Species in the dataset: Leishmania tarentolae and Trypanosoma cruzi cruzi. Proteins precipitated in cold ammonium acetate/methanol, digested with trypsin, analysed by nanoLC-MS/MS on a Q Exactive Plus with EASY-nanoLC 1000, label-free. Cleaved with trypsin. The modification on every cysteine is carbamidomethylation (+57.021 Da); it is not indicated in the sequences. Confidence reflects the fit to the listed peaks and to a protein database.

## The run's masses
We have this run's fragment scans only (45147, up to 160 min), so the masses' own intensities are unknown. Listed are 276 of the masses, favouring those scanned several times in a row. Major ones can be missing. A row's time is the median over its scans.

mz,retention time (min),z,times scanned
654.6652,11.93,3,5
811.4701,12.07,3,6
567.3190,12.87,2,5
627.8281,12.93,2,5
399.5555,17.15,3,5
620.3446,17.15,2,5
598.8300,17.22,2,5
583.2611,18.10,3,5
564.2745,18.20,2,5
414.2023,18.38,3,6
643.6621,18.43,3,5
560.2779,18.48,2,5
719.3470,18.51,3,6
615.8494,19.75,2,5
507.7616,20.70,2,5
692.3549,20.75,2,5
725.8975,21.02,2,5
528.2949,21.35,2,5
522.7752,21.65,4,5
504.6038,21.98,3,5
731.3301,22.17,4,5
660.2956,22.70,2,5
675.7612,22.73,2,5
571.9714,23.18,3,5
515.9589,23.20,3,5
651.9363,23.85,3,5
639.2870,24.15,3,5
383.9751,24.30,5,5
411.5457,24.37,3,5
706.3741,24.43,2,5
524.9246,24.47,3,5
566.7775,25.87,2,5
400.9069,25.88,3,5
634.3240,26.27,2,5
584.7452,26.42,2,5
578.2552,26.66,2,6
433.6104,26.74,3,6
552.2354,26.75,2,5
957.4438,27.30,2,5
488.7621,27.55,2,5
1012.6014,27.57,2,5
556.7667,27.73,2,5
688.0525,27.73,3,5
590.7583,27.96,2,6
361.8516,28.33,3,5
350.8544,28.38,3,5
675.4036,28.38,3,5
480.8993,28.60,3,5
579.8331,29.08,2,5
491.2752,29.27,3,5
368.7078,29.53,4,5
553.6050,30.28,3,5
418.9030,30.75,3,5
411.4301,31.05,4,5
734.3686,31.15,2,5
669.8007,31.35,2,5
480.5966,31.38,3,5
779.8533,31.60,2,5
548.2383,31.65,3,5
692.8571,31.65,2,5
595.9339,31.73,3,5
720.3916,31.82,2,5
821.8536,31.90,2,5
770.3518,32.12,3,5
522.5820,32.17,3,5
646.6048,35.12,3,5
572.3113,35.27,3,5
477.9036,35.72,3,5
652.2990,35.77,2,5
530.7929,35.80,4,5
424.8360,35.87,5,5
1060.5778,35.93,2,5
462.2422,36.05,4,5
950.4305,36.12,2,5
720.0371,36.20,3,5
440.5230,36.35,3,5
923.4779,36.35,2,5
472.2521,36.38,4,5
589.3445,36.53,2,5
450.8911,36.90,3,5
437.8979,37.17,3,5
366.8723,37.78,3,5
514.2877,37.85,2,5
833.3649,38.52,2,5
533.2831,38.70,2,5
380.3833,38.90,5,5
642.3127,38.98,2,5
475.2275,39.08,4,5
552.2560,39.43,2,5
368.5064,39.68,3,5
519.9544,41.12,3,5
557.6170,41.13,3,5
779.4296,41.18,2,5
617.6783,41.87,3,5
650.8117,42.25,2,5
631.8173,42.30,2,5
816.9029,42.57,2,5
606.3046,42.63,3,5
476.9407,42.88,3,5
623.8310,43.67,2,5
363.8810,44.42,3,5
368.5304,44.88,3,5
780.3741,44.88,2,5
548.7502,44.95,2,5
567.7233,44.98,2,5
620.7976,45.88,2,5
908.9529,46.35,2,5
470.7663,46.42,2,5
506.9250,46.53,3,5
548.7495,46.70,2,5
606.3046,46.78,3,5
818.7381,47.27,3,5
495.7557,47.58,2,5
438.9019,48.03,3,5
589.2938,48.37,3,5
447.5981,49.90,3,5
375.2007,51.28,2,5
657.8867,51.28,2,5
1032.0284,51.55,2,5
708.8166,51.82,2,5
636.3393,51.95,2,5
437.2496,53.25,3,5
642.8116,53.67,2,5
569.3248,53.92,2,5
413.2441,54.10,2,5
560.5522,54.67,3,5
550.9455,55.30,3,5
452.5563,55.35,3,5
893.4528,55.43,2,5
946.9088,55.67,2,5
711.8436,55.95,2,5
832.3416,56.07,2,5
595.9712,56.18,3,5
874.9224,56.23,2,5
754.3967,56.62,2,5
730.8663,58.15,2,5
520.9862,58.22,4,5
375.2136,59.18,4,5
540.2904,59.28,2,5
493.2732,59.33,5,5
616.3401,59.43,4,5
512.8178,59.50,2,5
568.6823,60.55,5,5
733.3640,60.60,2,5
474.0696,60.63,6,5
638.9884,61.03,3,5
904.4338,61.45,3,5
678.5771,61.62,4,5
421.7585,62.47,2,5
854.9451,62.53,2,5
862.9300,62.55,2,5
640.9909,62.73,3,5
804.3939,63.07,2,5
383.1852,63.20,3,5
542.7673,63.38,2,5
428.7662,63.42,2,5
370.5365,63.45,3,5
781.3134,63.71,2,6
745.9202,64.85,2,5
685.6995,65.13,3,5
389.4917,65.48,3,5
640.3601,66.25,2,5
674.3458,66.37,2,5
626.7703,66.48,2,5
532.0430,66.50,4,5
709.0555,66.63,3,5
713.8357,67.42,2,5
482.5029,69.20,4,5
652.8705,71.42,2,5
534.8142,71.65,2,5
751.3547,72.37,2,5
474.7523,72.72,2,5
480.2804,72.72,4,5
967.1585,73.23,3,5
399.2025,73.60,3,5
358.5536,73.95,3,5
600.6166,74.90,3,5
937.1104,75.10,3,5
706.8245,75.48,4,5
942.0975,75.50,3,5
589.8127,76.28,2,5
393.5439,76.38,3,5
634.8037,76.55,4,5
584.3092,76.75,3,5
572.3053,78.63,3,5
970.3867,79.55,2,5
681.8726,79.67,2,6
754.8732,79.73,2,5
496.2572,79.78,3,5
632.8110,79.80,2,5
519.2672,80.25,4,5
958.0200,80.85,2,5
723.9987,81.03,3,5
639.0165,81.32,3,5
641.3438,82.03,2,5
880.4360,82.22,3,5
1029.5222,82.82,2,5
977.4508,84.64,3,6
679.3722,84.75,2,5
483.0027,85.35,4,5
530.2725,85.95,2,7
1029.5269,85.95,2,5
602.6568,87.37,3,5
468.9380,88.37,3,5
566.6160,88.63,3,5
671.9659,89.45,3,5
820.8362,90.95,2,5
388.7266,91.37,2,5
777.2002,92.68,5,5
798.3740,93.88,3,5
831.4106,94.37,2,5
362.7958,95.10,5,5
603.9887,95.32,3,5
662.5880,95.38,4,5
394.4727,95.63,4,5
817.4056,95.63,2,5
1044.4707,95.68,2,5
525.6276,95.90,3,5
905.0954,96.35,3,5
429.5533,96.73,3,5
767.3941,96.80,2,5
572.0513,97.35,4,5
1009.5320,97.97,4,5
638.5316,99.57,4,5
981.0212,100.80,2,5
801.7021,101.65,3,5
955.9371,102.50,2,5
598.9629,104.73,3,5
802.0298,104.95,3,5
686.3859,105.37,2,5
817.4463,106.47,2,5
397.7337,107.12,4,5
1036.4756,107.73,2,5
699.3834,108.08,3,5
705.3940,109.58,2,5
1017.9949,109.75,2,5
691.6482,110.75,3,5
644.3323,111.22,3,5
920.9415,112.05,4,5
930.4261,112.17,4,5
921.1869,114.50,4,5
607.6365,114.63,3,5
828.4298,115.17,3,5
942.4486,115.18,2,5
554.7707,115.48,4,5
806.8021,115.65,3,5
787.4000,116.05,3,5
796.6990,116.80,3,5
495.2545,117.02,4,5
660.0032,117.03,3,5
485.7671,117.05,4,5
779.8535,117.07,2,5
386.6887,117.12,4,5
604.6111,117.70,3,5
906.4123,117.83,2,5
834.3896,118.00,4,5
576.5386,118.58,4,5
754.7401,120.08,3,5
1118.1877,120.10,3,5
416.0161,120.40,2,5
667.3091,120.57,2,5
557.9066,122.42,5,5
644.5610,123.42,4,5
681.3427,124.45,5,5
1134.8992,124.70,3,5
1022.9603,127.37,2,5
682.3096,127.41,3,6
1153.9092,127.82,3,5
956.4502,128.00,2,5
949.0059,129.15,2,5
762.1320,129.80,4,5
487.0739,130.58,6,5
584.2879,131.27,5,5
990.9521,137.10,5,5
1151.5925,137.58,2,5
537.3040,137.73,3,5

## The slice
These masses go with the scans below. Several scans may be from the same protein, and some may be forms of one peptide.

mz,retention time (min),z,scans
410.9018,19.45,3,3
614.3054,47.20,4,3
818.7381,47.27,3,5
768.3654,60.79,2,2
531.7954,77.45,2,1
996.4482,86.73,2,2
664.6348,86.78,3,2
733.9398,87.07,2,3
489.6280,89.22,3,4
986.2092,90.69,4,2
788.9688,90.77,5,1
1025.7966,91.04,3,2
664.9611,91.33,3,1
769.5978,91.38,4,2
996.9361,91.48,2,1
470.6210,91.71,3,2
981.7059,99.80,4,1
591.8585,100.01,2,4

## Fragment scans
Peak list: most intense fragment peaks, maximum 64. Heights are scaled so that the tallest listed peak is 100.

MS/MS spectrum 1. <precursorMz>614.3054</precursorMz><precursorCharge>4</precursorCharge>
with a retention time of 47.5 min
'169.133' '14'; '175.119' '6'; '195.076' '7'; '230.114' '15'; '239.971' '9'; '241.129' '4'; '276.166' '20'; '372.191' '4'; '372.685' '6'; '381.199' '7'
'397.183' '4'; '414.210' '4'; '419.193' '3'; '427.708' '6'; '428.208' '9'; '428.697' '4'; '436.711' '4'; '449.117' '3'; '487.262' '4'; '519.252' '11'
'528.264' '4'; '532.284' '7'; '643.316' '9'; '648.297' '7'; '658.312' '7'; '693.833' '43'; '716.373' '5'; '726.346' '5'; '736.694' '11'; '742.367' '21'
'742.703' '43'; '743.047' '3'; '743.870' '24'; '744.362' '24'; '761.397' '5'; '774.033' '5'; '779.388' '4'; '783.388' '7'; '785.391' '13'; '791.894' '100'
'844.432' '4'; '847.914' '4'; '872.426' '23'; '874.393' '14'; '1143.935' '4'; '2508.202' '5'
Proposed peptides:
1. TQTRQEQPVAGREVPEENETR, 99%
Source protein: Uncharacterized protein (C3747_28g79, A0A2V2X490, Trypanosoma cruzi)
Marked peaks: y14++ (791.894), y12++ (693.833), y19+++ iso1 (742.703), b6 (744.362), b7 (872.426), y19+++ (742.367), y2 (276.166), b2 (230.114), y7 (874.393), y4 (519.252), y5 (648.297), y11++ (658.312), b7-H2O++ (427.708), y1 (175.119), b6++ (372.685), b6-H2O (726.346), a6 (716.373), a7 (844.432), b4 (487.262), b7++ (436.711), y14+++ (528.264), int. RQE (414.210), y7-H2O++ (428.697)

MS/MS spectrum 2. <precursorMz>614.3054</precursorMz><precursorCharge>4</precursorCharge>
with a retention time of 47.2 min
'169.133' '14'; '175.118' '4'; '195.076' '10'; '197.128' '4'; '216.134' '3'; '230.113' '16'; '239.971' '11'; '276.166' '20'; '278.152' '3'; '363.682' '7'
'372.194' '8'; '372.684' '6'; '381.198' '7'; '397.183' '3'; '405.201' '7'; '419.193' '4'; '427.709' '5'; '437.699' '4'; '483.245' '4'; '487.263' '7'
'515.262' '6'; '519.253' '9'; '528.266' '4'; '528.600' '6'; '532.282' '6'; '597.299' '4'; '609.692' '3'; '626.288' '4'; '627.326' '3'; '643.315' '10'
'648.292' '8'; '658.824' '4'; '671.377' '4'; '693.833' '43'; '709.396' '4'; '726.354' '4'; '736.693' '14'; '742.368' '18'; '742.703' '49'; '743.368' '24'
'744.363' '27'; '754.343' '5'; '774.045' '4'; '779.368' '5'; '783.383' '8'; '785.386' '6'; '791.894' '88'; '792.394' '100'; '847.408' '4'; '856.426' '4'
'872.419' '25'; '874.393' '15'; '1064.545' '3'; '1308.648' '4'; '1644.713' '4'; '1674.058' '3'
The same precursor as scan 1 and at about the same time. Shared peaks include scan 1's y2, y4, y5, y7, y12++, y14++, y14+++ and y19+++.
Proposed peptides:
1. TQTRQEQPVAGREVPEENETR, 99%
Source protein: Uncharacterized protein (C3747_28g79, A0A2V2X490, Trypanosoma cruzi)
Marked peaks: y14++ iso1 (792.394), y14++ (791.894), y12++ (693.833), b6 (744.363), b7 (872.419), y13++ (743.368), y2 (276.166), y19+++ (742.368), b2 (230.113), y7 (874.393), int. PV-CO (169.133), y4 (519.253), y14-NH3++ (783.383), y5 (648.292), b6-H2O++ (363.682), b4 (487.263), y14+++ iso1 (528.600), b6++ (372.684), b7-H2O++ (427.709), b6-H2O (726.354), y15-NH3++ (847.408), y7++ (437.699), y1 (175.118), y14+++ (528.266), int. PV (197.128)

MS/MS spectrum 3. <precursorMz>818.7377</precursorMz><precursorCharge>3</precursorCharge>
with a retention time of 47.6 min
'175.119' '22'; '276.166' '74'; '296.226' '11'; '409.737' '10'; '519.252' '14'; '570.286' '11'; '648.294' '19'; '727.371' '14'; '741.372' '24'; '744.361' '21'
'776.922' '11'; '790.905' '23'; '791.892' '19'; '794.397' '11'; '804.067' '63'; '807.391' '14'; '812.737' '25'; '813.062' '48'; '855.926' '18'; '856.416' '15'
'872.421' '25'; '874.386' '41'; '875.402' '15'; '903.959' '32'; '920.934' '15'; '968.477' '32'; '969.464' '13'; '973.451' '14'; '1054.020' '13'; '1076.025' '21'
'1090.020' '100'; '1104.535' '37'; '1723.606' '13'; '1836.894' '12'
The same neutral mass as scan 1, in a different charge state and at about the same time. Shared peaks include scan 1's b6, b7, y1, y2, y4, y5, y7 and y14++.
Proposed peptides:
1. TQTRQEQPVAGREVPEENETR, 99%
Source protein: Uncharacterized protein (C3747_28g79, A0A2V2X490, Trypanosoma cruzi)
Marked peaks: b19++ (1090.020), y2 (276.166), parent-NH3+++ (813.062), y7 (874.386), y19-NH3++ (1104.535), b17++ (968.477), b16++ (903.959), parent-H2O+++ (812.737), b7 (872.421), b13++ (741.372), b14++ (790.905), y1 (175.119), b6 (744.361), y5 (648.294), y14++ (791.892), y15++ (855.926), y8 (973.451), y4 (519.252), y18-NH3++ (1054.020), b8 (969.464), b10++ (570.286)

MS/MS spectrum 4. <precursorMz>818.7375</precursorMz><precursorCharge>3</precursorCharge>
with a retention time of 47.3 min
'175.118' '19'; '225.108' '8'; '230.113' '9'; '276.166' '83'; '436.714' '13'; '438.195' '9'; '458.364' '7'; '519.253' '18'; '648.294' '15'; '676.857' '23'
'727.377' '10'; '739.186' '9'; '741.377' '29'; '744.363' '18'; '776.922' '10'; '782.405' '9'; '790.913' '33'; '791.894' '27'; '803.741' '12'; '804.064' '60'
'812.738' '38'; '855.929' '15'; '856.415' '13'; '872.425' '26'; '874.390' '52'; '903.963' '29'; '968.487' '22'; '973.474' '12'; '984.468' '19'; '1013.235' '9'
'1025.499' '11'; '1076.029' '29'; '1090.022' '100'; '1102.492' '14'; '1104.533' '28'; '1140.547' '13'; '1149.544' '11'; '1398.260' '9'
Same precursor as scan 3 and at about the same time. The peaks in common include that scan's y1, y2, y4, y5, y7, y8, y14++ and y15++.
Proposed peptides:
1. TQTRQEQPVAGREVPEENETR, 99%
Source protein: Uncharacterized protein (C3747_28g79, A0A2V2X490, Trypanosoma cruzi)
Marked peaks: b19++ (1090.022), y2 (276.166), y7 (874.390), parent-H2O+++ (812.738), b14++ (790.913), b16++ (903.963), b13++ (741.377), y19-NH3++ (1104.533), y14++ (791.894), b7 (872.425), b12++ (676.857), b17++ (968.487), y1 (175.118), y17++ (984.468), b6 (744.363), y4 (519.253), y15++ (855.929), y5 (648.294), y9 (1102.492), b7++ (436.714), b20++ (1140.547), y8 (973.474), b18++ (1025.499), b14-NH3++ (782.405), b2 (230.113)

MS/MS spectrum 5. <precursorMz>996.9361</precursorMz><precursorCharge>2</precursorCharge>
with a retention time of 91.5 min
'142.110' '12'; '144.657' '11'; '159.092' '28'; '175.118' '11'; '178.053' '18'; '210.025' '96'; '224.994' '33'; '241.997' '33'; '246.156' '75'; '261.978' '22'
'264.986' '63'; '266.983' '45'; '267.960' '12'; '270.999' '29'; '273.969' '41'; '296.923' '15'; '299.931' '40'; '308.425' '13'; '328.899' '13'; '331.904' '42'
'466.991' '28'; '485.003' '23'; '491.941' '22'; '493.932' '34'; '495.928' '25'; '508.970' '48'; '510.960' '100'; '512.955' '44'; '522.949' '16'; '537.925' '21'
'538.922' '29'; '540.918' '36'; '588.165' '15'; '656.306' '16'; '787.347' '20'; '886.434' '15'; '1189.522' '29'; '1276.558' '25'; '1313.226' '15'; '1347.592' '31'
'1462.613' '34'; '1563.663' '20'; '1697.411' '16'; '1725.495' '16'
Proposed peptides:
1. GVSWTDASSTDVMHTGN(+0.98)AR, 98%
Source protein: Uncharacterized protein (C3747_28g79, A0A2V2X490, Trypanosoma cruzi)
Marked peaks: y2 (246.156), y14 (1462.613), y13 (1347.592), y11 (1189.522), immonium W (159.092), y12 (1276.558), y15 (1563.663), y7 (787.347), y6 (656.306), y1 (175.118)

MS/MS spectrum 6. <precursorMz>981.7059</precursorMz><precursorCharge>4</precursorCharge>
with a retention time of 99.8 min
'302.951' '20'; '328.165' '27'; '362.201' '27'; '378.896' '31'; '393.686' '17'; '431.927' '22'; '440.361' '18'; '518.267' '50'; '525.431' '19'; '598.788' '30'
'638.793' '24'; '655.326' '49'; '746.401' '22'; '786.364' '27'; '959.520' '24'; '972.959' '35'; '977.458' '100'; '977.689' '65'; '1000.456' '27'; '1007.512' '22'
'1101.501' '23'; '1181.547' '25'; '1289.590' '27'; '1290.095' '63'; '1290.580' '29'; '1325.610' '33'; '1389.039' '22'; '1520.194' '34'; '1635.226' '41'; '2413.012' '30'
Proposed peptides:
1. (-17.03)-QEQPVAGREVPEENETRGVSWTDASSTDVMHTGNAR, 60%
Source protein: Uncharacterized protein (C3747_28g79, A0A2V2X490, Trypanosoma cruzi), if the peptide is right
Marked peaks: b23++ iso1 (1290.095), y5 (518.267), y6 (655.326), b30++ (1635.226), b28++ (1520.194), b23++ (1289.590), y6++ (328.165), y7 (786.364), y9 (1000.456), b21++ (1181.547), y10 (1101.501), y7++ (393.686)

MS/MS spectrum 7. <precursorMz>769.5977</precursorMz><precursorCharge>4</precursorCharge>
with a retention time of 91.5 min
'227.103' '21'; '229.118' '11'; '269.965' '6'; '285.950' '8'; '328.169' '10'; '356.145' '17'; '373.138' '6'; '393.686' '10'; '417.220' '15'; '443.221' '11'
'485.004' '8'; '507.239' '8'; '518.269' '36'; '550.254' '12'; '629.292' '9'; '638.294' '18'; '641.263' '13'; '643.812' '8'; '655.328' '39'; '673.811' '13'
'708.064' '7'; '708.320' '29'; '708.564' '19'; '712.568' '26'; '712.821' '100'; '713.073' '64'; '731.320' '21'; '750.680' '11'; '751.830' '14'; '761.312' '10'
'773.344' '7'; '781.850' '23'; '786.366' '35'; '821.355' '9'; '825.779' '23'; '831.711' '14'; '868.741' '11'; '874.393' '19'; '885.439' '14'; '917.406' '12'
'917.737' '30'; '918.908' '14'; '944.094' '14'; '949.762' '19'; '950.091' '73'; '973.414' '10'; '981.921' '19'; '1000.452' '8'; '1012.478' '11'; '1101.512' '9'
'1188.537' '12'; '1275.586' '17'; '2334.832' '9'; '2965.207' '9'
Proposed peptides:
1. EVPEENETRGVSWTDASSTDVMHTGNAR, 99%
Source protein: Uncharacterized protein (C3747_28g79, A0A2V2X490, Trypanosoma cruzi)
Marked peaks: y6 (655.328), y5 (518.269), y7 (786.366), y25+++ iso1 (917.737), y26++++ (712.568), y15++ (781.850), y14++ (731.320), y24+++ (874.393), y26+++ (949.762), y12++ (638.294), int. PEE (356.145), y12 (1275.586), y4 (417.220), b26+++ (944.094), y8 (885.439), y13++ (673.811), y11 (1188.537), y25+++ (917.406), b2 (229.118), y8++ (443.221), y6++ (328.169), y7++ (393.686), y12-H2O++ (629.292), y10 (1101.512), y9 (1000.452), y15-NH3++ (773.344), int. EEN (373.138)

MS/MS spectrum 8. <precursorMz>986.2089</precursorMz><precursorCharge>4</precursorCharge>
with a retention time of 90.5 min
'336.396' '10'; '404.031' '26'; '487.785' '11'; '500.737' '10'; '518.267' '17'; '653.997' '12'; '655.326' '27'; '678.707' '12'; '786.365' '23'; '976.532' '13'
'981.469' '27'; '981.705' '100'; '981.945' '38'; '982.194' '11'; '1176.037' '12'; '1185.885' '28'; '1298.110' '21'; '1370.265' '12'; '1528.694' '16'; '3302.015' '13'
Proposed peptides:
1. QEQPVAGREVPEENETRGVSWTDASSTDVMHTGNAR at M+1, 60%
Source protein: Uncharacterized protein (C3747_28g79, A0A2V2X490, Trypanosoma cruzi), if the peptide is right
Marked peaks: parent-NH3++++ (981.705), y33+++ (1185.885), y6 (655.326), y7 (786.365), b23++ (1298.110), y5 (518.267), b28++ (1528.694), y9++ (500.737)

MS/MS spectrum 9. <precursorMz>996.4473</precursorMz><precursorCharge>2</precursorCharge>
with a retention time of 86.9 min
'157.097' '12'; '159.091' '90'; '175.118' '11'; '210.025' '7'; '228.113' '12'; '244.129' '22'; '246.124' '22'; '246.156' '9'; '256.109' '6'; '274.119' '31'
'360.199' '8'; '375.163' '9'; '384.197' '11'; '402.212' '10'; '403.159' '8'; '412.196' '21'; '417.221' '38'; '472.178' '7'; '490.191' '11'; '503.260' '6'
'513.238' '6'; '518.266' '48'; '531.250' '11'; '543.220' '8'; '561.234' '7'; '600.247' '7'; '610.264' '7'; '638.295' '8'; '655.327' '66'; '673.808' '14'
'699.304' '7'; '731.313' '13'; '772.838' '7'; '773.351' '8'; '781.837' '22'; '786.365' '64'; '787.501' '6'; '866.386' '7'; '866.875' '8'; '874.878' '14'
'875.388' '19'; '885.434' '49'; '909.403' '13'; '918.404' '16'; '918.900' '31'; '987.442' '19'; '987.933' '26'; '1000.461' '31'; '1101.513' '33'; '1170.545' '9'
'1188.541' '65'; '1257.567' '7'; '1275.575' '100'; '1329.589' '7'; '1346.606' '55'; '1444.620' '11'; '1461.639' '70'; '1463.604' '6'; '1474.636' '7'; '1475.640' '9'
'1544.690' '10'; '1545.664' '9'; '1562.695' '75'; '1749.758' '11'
Relative to scan 5, the neutral mass is about 0.98 Da lighter. The peaks in common include that scan's y1 and y2. Shifted by that mass: scan 5's y6 to 655.327, y7 to 786.365, y11 to 1188.541, y12 to 1275.575, y13 to 1346.606.
Proposed peptides:
1. GVSWTDASSTDVMHTGNAR, 99%
Source protein: Uncharacterized protein (C3747_28g79, A0A2V2X490, Trypanosoma cruzi)
Marked peaks: y12 (1275.575), immonium W (159.091), y15 (1562.695), y14 (1461.639), y6 (655.327), y11 (1188.541), y7 (786.365), y13 (1346.606), y8 (885.434), y5 (518.266), y4 (417.221), y10 (1101.513), int. SW (274.119), y17++ iso1 (918.900), y9 (1000.461), parent-NH3++ (987.933), int. SW-CO (246.124), b3 (244.129), y15++ (781.837), b4-H2O (412.196), y16++ iso1 (875.388), parent-H2O++ (987.442), y17++ (918.404), y16++ (874.878), y13++ (673.808), b18++ (909.403), y14++ (731.313), b2 (157.097), b5 (531.250), int. SWTD (490.191), y1 (175.118), y14-NH3 (1444.620), y15-H2O (1544.690), y11-H2O (1170.545), y15-NH3 (1545.664), b14 iso1 (1475.640), int. SWT (375.163), y2 (246.156), y12++ (638.295), int. WTD (403.159), y3 (360.199), y16-NH3++ (866.386), y12-H2O (1257.567), b7-H2O (699.304), y15-H2O++ (772.838), b14 (1474.636), y13-NH3 (1329.589), int. SW-H2O (256.109), a5 (503.260), b5-H2O (513.238)

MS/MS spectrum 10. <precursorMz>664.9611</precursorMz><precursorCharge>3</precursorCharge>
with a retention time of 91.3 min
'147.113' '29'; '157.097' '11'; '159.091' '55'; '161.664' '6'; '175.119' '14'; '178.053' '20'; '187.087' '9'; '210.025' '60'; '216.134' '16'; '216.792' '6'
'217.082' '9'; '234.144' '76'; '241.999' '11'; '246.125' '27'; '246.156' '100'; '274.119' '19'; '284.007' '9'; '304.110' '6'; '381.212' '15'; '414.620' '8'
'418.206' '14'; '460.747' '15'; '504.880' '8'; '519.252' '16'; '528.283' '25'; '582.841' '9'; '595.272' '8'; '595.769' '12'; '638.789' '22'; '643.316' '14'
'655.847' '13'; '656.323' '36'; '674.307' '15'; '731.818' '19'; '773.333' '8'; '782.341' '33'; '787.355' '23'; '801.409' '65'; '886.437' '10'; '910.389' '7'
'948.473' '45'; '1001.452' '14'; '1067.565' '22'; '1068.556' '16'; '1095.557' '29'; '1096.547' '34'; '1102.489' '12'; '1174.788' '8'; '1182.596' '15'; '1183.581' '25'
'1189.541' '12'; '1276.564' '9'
Same neutral mass as scan 5, in a different charge state and at about the same time. The peaks in common include that scan's y1, y2, y7, y11 and y12.
Proposed peptides:
1. GVSWTDASSTDVMHTGN(+0.98)AR, 99%
Source protein: Uncharacterized protein (C3747_28g79, A0A2V2X490, Trypanosoma cruzi)
Marked peaks: y2 (246.156), immonium W (159.091), y6 (656.323), y15++ (782.341), int. SW-CO (246.125), y7 (787.355), y12++ (638.789), int. SW (274.119), y14++ (731.818), y5 (519.252), a3 (216.134), y13++ (674.307), y9 (1001.452), y4 (418.206), y1 (175.119), y11++ iso1 (595.769), y11 (1189.541), y10 (1102.489), b2 (157.097), y8 (886.437), y12 (1276.564), int. TD (217.082), y11++ (595.272), y15-H2O++ (773.333), y17-NH3++ (910.389)

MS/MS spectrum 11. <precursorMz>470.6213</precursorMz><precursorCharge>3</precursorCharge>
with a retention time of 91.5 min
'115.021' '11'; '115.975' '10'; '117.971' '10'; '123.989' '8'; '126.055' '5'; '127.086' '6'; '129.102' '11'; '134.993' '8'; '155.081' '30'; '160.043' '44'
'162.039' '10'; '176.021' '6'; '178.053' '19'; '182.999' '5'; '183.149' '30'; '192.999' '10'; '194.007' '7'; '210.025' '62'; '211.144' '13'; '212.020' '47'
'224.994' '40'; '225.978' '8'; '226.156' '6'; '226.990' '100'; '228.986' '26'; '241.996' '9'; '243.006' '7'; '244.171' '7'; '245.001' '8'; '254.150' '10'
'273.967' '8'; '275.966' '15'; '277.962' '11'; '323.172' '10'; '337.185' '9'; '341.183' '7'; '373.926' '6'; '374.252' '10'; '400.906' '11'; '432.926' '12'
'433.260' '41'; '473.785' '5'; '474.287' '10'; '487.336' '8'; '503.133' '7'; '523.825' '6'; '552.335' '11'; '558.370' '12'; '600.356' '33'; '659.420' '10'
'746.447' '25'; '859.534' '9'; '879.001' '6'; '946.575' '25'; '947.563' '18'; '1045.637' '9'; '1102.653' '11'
Proposed peptides:
1. LPPGVSLSTALKAR, 99%
Source protein: Uncharacterized protein (C3747_28g79, A0A2V2X490, Trypanosoma cruzi)
Marked peaks: y12++ (600.356), a2 (183.149), y9 (946.575), y7 (746.447), b2 (211.144), y13+++ (432.926), y5 (558.370), y11 (1102.653), y6 (659.420), int. PGV (254.150), y3 (374.252), y10 (1045.637), y8 (859.534), y4 (487.336), y4++ (244.171), int. PGVS (341.183), y9++ (473.785)

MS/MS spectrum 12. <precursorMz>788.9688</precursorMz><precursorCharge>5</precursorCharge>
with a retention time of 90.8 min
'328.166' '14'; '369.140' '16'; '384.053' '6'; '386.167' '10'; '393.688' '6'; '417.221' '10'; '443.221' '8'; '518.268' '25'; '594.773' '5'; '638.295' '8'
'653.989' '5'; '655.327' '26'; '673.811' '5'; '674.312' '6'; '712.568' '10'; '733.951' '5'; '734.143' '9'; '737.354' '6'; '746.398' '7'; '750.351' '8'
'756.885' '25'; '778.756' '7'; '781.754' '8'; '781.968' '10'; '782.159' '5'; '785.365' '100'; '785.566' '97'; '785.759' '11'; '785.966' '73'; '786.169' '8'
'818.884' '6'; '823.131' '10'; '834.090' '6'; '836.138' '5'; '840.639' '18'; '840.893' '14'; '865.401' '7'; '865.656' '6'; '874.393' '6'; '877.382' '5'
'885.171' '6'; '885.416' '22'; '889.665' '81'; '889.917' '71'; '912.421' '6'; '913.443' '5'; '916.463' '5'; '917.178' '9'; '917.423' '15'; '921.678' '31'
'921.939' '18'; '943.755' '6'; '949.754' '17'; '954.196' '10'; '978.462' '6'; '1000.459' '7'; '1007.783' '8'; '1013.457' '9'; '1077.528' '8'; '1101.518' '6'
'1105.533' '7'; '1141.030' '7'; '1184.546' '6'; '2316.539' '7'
Against scan 7, this peptide measures about 865.45 Da heavier. Shared peaks include scan 7's y7++, y8++, y9, y10, y12++, y13++, y24+++ and y26+++.
Proposed peptides:
1. QEQPVAGREVPEENETRGVSWTDASSTDVMHTGNAR, 90%
Source protein: Uncharacterized protein (C3747_28g79, A0A2V2X490, Trypanosoma cruzi)
Marked peaks: parent-H2O^5 (785.365), parent-NH3^5 (785.566), y6 (655.327), y5 (518.268), y26+++ (949.754), b3-NH3 (369.140), y6++ (328.166), b3 (386.167), y4 (417.221), y21+++ (750.351), y8++ (443.221), b10-NH3 (1077.528), y12++ (638.295), y9 (1000.459), y13++ iso1 (674.312), y10 (1101.518), b9-NH3 (978.462), y24+++ (874.393), y7++ (393.688), y13++ (673.811), y11++ (594.773)

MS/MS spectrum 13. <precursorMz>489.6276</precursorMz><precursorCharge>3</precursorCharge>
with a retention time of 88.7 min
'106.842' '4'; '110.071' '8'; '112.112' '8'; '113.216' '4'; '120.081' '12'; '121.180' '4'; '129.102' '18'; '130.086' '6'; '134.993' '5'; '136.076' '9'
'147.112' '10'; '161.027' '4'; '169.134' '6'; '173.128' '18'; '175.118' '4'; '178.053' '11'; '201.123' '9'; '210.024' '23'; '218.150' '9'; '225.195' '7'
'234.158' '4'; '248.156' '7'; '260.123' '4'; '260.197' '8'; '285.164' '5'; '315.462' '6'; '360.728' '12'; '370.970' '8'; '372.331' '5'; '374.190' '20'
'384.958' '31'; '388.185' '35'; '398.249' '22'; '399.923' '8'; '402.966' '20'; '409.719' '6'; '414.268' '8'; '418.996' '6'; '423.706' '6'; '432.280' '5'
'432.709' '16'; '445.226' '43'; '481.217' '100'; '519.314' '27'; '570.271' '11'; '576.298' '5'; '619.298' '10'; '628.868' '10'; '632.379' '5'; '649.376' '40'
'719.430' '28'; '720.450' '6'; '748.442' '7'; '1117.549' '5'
Proposed peptides:
1. QRLPPGVSLSTALK, 99%
Source protein: Uncharacterized protein (C3747_28g79, A0A2V2X490, Trypanosoma cruzi)
Marked peaks: b6 (649.376), y7 (719.430), y5 (519.314), b3 (398.249), y1-H2O (129.102), y1 (147.112), y2 (260.197), y4-H2O (414.268), b4++ (248.156), b7 (748.442), a7 (720.450), y1-NH3 (130.086), y4 (432.280), b2 (285.164), int. STA (260.123)

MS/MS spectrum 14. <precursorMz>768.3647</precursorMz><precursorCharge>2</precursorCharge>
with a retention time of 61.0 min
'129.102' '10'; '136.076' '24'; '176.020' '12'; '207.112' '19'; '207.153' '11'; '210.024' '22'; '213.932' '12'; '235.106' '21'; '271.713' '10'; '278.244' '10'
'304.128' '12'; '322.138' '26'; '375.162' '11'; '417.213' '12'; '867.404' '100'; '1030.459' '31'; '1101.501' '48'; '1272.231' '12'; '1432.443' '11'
Proposed peptides:
1. AYSIAYPENHSQR, 90%
Source protein: Uncharacterized protein (C3747_28g79, A0A2V2X490, Trypanosoma cruzi)
Marked peaks: y7 (867.404), y9 (1101.501), y8 (1030.459), b3 (322.138), immonium Y (136.076), b2 (235.106), a2 (207.112), b4-H2O (417.213), b3-H2O (304.128)

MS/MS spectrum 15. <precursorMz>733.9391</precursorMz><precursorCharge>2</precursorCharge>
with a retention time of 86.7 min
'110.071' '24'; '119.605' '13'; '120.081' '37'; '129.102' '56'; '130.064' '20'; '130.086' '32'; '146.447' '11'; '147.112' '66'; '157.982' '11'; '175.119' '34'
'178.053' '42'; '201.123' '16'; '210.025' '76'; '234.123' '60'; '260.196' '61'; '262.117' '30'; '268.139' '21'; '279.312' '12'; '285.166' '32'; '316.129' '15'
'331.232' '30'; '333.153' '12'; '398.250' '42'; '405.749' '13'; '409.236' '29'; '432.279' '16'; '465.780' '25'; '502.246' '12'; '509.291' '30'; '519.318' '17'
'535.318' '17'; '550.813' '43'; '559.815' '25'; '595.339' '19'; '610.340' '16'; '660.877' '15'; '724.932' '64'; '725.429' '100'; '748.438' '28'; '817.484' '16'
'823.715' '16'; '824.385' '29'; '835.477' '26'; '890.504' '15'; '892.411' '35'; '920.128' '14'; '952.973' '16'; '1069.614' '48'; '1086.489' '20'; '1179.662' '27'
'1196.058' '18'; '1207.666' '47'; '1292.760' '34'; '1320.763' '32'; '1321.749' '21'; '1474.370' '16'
Same neutral mass as scan 13, in a different charge state, but 2 min earlier. Recurring here: that scan's b2, b3, b7, y1, y2, y4 and y5.
Proposed peptides:
1. QRLPPGVSLSTALK, 99%
Source protein: Uncharacterized protein (C3747_28g79, A0A2V2X490, Trypanosoma cruzi)
Marked peaks: parent-NH3++ (725.429), y1 (147.112), parent-H2O++ (724.932), y2 (260.196), y1-H2O (129.102), y11 (1069.614), b12 (1207.666), b3 (398.250), a13 (1292.760), b13 (1320.763), y1-NH3 (130.086), b2 (285.166), y3 (331.232), b10-H2O++ (509.291), b8-H2O++ (409.236), b7 (748.438), b8 (835.477), b9-H2O++ (465.780), b11-H2O++ (559.815), b2-NH3 (268.139), b12-H2O++ (595.339), y11++ (535.318), y5 (519.318), y4 (432.279), int. SL (201.123), b13++ (660.877)

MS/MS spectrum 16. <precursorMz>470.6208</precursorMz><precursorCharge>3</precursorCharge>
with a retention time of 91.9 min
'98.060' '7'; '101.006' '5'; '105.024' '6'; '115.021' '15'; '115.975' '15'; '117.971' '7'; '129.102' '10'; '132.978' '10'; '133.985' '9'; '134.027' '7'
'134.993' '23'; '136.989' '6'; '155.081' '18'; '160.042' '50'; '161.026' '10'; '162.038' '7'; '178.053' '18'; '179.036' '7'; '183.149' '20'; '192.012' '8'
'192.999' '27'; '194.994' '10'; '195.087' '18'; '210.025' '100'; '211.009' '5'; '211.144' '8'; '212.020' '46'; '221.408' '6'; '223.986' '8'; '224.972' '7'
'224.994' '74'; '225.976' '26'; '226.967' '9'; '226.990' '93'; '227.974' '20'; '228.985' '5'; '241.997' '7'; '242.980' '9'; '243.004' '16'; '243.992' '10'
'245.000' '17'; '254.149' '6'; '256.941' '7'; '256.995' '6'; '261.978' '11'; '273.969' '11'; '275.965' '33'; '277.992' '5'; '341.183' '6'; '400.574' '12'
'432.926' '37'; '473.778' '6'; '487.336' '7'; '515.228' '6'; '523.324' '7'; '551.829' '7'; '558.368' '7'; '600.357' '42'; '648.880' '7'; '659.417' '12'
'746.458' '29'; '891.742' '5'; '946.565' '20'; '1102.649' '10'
The same precursor as scan 11 and at about the same time. Recurring here: that scan's y4, y5, y6, y7, y9, y11, y12++ and y13+++.
Proposed peptides:
1. LPPGVSLSTALKAR, 99%
Source protein: Uncharacterized protein (C3747_28g79, A0A2V2X490, Trypanosoma cruzi)
Marked peaks: y12++ (600.357), y13+++ (432.926), y7 (746.458), y9 (946.565), a2 (183.149), y6 (659.417), y12+++ (400.574), y11 (1102.649), b2 (211.144), y11++ (551.829), y10++ (523.324), y4 (487.336), y13++ (648.880), y5 (558.368)

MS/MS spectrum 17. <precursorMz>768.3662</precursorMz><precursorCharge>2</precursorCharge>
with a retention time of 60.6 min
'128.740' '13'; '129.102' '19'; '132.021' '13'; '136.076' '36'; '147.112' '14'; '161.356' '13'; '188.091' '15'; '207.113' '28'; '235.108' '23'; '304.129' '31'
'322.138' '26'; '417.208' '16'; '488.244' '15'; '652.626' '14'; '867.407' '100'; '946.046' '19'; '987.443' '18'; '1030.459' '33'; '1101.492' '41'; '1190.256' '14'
Same precursor as scan 14 and at about the same time. Shared peaks include that scan's b2, b3, y7, y8 and y9.
Proposed peptides:
1. AYSIAYPENHSQR, 90%
Source protein: Uncharacterized protein (C3747_28g79, A0A2V2X490, Trypanosoma cruzi)
Marked peaks: y7 (867.407), y9 (1101.492), immonium Y (136.076), y8 (1030.459), b3-H2O (304.129), a2 (207.113), b3 (322.138), b2 (235.108), b4-H2O (417.208), b5-H2O (488.244)

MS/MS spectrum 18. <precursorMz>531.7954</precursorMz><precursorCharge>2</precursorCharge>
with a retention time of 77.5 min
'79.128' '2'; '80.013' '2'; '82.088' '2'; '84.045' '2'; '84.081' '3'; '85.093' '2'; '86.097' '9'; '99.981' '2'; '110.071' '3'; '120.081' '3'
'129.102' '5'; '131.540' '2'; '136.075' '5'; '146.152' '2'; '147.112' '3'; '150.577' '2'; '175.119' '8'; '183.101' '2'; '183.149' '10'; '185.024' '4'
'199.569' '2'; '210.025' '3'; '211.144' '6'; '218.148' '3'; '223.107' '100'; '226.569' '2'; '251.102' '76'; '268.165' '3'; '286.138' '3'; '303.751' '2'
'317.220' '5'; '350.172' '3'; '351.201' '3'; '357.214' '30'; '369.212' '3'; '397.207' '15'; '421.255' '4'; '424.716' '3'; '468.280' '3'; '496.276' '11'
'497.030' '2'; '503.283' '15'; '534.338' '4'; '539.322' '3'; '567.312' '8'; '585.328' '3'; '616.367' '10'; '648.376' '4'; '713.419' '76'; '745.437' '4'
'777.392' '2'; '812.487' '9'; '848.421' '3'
Proposed peptides:
1. SYVPLGEVAK, 99%
Source protein: Uncharacterized protein (C3747_28g79, A0A2V2X490, Trypanosoma cruzi)
Marked peaks: a2 (223.107), b2 (251.102), y7 (713.419), y7++ (357.214), int. PLGE (397.207), y5 (503.283), int. PLGEV (496.276), y6 (616.367), int. PL-CO (183.149), y8 (812.487), immonium L/I (86.097), int. PLGEVA (567.312), int. PL (211.144), y3 (317.220), y1-H2O (129.102), immonium Y (136.075), int. PLG (268.165), immonium K-NH3 (84.081), y1 (147.112), b3 (350.172), int. GEV (286.138), y2 (218.148), immonium E-H2O (84.045)
Probable co-eluting peptide: ATERFKDPNLFVR, charge 3, m/z 531.62; its peaks: y1 (175.119), y3 (421.255), y4 (534.338), y6 (745.437), b7 (848.421)

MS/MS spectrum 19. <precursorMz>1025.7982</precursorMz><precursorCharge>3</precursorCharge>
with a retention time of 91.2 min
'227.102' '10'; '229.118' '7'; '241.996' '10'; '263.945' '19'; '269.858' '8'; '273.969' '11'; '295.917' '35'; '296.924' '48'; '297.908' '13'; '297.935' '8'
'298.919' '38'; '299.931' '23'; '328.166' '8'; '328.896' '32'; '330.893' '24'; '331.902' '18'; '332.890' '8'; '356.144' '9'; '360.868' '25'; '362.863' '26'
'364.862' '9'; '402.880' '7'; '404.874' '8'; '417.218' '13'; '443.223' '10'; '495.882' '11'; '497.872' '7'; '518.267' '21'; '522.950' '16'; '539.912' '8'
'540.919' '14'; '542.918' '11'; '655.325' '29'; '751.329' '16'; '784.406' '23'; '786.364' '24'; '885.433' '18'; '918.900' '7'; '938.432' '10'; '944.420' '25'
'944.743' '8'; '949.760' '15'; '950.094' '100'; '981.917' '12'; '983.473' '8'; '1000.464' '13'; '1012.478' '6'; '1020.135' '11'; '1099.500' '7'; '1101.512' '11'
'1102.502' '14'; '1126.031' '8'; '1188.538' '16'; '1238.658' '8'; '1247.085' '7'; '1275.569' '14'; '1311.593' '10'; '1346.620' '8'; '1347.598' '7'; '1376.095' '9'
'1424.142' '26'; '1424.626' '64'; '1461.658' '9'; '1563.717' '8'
Same neutral mass as scan 7, in a different charge state and at about the same time. Shared peaks include scan 7's y7, y8, y8++, y9, y10, y11, y12 and y26+++.
Proposed peptides:
1. EVPEENETRGVSWTDASSTDVMHTGNAR, 90%
Source protein: Uncharacterized protein (C3747_28g79, A0A2V2X490, Trypanosoma cruzi)
Marked peaks: y6 (655.325), y26++ (1424.142), b17++ (944.420), y7 (786.364), y5 (518.267), y8 (885.433), y11 (1188.538), y26+++ (949.760), y12 (1275.569), y9 (1000.464), y4 (417.218), y10 (1101.512), y8++ (443.223), int. PEE (356.144), y14 (1461.658), y13 (1346.620), y6++ (328.166), b2 (229.118)

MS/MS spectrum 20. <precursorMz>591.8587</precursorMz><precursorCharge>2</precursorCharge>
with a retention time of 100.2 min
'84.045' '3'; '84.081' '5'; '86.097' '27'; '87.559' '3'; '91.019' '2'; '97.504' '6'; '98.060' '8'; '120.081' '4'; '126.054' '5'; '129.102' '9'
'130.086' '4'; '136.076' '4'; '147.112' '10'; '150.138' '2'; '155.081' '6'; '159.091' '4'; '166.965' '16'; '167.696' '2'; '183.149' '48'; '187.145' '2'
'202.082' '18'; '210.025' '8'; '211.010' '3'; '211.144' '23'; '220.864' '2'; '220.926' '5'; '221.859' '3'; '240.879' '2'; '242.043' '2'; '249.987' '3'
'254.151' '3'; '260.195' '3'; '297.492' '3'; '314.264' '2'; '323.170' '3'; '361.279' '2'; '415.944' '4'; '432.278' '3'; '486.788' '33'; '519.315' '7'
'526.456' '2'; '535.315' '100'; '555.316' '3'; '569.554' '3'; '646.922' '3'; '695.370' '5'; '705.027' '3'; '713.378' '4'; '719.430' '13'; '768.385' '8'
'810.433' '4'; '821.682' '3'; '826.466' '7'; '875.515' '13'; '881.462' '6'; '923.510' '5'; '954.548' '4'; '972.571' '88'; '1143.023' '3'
Relative to scan 16, this peptide measures about 227.14 Da lighter. Recurring here: scan 16's b2. Moved by the same mass: scan 16's y4 to 260.195 (y2 here), y6 to 432.278 (y4 here), y7 to 519.315 (y5 here), y9 to 719.430 (y7 here), y11 to 875.515 (y9 here).
Proposed peptides:
1. LPPGVSLSTALK, 99%
Source protein: Uncharacterized protein (C3747_28g79, A0A2V2X490, Trypanosoma cruzi)
Marked peaks: y11++ (535.315), y10 (972.571), a2 (183.149), y10++ (486.788), immonium L/I (86.097), b2 (211.144), y9 (875.515), y7 (719.430), y1 (147.112), y1-H2O (129.102), y5 (519.315), int. PG (155.081), immonium K-NH3 (84.081), b10 (923.510), y10-H2O (954.548), y1-NH3 (130.086), int. PGV (254.151), y4 (432.278), y2 (260.195)

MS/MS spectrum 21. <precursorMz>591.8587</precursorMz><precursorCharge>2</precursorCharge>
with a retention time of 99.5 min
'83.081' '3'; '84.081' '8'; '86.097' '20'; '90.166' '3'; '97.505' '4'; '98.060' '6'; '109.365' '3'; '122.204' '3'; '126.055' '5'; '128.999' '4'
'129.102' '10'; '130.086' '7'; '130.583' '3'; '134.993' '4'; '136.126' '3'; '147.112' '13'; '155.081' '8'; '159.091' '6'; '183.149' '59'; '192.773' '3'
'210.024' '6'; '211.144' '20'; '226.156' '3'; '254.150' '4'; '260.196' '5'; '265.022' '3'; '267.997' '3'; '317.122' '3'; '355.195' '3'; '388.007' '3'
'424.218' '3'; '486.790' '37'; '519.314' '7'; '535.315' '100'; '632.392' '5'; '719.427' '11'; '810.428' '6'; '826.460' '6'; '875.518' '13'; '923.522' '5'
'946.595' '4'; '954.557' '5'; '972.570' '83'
The same precursor as scan 20. Recurring here: that scan's y1, y2, y5, y7, y9, y10, y10++ and y11++.
Proposed peptides:
1. LPPGVSLSTALK, 99%
Source protein: Uncharacterized protein (C3747_28g79, A0A2V2X490, Trypanosoma cruzi)
Marked peaks: y11++ (535.315), y10 (972.570), a2 (183.149), y10++ (486.790), b2 (211.144), immonium L/I (86.097), y1 (147.112), y9 (875.518), y7 (719.427), y1-H2O (129.102), int. PG (155.081), immonium K-NH3 (84.081), y5 (519.314), y1-NH3 (130.086), y2 (260.196), y6 (632.392), b10 (923.522), y10-H2O (954.557), int. PGV (254.150)

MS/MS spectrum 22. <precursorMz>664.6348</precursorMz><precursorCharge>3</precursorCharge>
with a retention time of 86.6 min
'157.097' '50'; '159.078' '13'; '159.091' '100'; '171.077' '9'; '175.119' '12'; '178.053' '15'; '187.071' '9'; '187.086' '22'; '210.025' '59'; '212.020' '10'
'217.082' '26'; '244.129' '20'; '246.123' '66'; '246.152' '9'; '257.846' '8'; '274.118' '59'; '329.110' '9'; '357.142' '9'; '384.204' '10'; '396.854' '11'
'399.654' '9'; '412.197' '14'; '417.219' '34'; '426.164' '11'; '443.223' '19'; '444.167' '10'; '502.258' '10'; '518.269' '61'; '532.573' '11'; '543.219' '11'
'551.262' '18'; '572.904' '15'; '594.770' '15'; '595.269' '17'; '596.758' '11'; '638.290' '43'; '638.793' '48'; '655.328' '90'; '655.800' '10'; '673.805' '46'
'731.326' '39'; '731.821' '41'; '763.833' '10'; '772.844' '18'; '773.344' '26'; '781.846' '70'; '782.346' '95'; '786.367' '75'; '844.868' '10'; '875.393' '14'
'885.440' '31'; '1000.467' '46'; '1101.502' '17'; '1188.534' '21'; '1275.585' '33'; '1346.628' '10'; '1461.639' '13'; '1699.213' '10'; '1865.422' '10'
Same neutral mass as scan 9, at another charge and at about the same time. The peaks in common include scan 9's y11, y12, y12++, y13, y13++, y14, y14++ and y15++.
Proposed peptides:
1. GVSWTDASSTDVMHTGNAR, 99%
Source protein: Uncharacterized protein (C3747_28g79, A0A2V2X490, Trypanosoma cruzi)
Marked peaks: immonium W (159.091), y15++ iso1 (782.346), y6 (655.328), y7 (786.367), y15++ (781.846), int. SW-CO (246.123), y5 (518.269), int. SW (274.118), b2 (157.097), y12++ iso1 (638.793), y9 (1000.467), y13++ (673.805), y12++ (638.290), y14++ iso1 (731.821), y14++ (731.326), y4 (417.219), y12 (1275.585), y8 (885.440), int. TD (217.082), y15-NH3++ (773.344), y11 (1188.534), b3 (244.129), y8++ (443.223), y15-H2O++ (772.844), y10++ (551.262), y10 (1101.502), y11++ iso1 (595.269), y11++ (594.770), b4-H2O (412.197), int. AS (159.078), y14 (1461.639), y1 (175.119), y13 (1346.628), y2 (246.152), int. DA (187.071)

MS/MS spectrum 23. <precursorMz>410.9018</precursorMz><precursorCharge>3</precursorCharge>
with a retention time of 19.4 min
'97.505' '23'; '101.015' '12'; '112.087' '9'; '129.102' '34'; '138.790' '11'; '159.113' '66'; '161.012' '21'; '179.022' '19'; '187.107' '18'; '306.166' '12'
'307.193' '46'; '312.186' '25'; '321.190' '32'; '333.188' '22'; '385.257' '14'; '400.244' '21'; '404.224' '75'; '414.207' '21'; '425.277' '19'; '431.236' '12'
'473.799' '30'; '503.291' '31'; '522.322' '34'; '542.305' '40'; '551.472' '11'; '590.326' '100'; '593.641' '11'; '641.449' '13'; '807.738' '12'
Proposed peptides:
1. RQEKVSVATGR, 99%
Source protein: Uncharacterized protein (C3747_28g79, A0A2V2X490, Trypanosoma cruzi)
Marked peaks: y6 (590.326), y4 (404.224), int. VS-CO (159.113), b4 (542.305), b5++ (321.190), y5 (503.291), b5-H2O++ (312.186), y3 (333.188), b3 (414.207), y8-H2O++ (400.244), int. VS (187.107), immonium R-NH3 (112.087)

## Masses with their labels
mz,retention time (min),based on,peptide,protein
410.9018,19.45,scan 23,RQEKVSVATGR,Uncharacterized protein (A0A2V2X490)
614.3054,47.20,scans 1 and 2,TQTRQEQPVAGREVPEENETR,Uncharacterized protein (A0A2V2X490)
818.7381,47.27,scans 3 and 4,TQTRQEQPVAGREVPEENETR,Uncharacterized protein (A0A2V2X490)
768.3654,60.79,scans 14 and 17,AYSIAYPENHSQR,Uncharacterized protein (A0A2V2X490)
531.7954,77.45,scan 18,SYVPLGEVAK,Uncharacterized protein (A0A2V2X490)
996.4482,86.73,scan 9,GVSWTDASSTDVMHTGNAR,Uncharacterized protein (A0A2V2X490)
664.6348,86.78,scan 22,GVSWTDASSTDVMHTGNAR,Uncharacterized protein (A0A2V2X490)
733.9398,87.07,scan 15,QRLPPGVSLSTALK,Uncharacterized protein (A0A2V2X490)
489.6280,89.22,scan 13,QRLPPGVSLSTALK,Uncharacterized protein (A0A2V2X490)
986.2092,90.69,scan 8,QEQPVAGREVPEENETRGVSWTDASSTDVMHTGNAR at M+1 (uncertain),"Uncharacterized protein (A0A2V2X490), if the peptide is right"
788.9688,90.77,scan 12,QEQPVAGREVPEENETRGVSWTDASSTDVMHTGNAR,Uncharacterized protein (A0A2V2X490)
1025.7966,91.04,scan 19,EVPEENETRGVSWTDASSTDVMHTGNAR,Uncharacterized protein (A0A2V2X490)
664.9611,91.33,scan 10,GVSWTDASSTDVMHTGN(+0.98)AR,Uncharacterized protein (A0A2V2X490)
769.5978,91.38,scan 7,EVPEENETRGVSWTDASSTDVMHTGNAR,Uncharacterized protein (A0A2V2X490)
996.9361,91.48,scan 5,GVSWTDASSTDVMHTGN(+0.98)AR,Uncharacterized protein (A0A2V2X490)
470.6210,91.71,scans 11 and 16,LPPGVSLSTALKAR,Uncharacterized protein (A0A2V2X490)
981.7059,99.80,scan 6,(-17.03)-QEQPVAGREVPEENETRGVSWTDASSTDVMHTGNAR (uncertain),"Uncharacterized protein (A0A2V2X490), if the peptide is right"
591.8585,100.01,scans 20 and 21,LPPGVSLSTALK,Uncharacterized protein (A0A2V2X490)

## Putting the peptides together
- Scans 1, 2, 3, 4, 5, 7, 9, 10, 11, 12, 13, 14, 15, 16, 17, 18, 19, 20, 21, 22 and 23: 10 peptides of Uncharacterized protein (C3747_28g79, A0A2V2X490, Trypanosoma cruzi). These scans cover residues 49-125 and 152-164 of its 423 residues. Scans 6 and 8 may belong here too.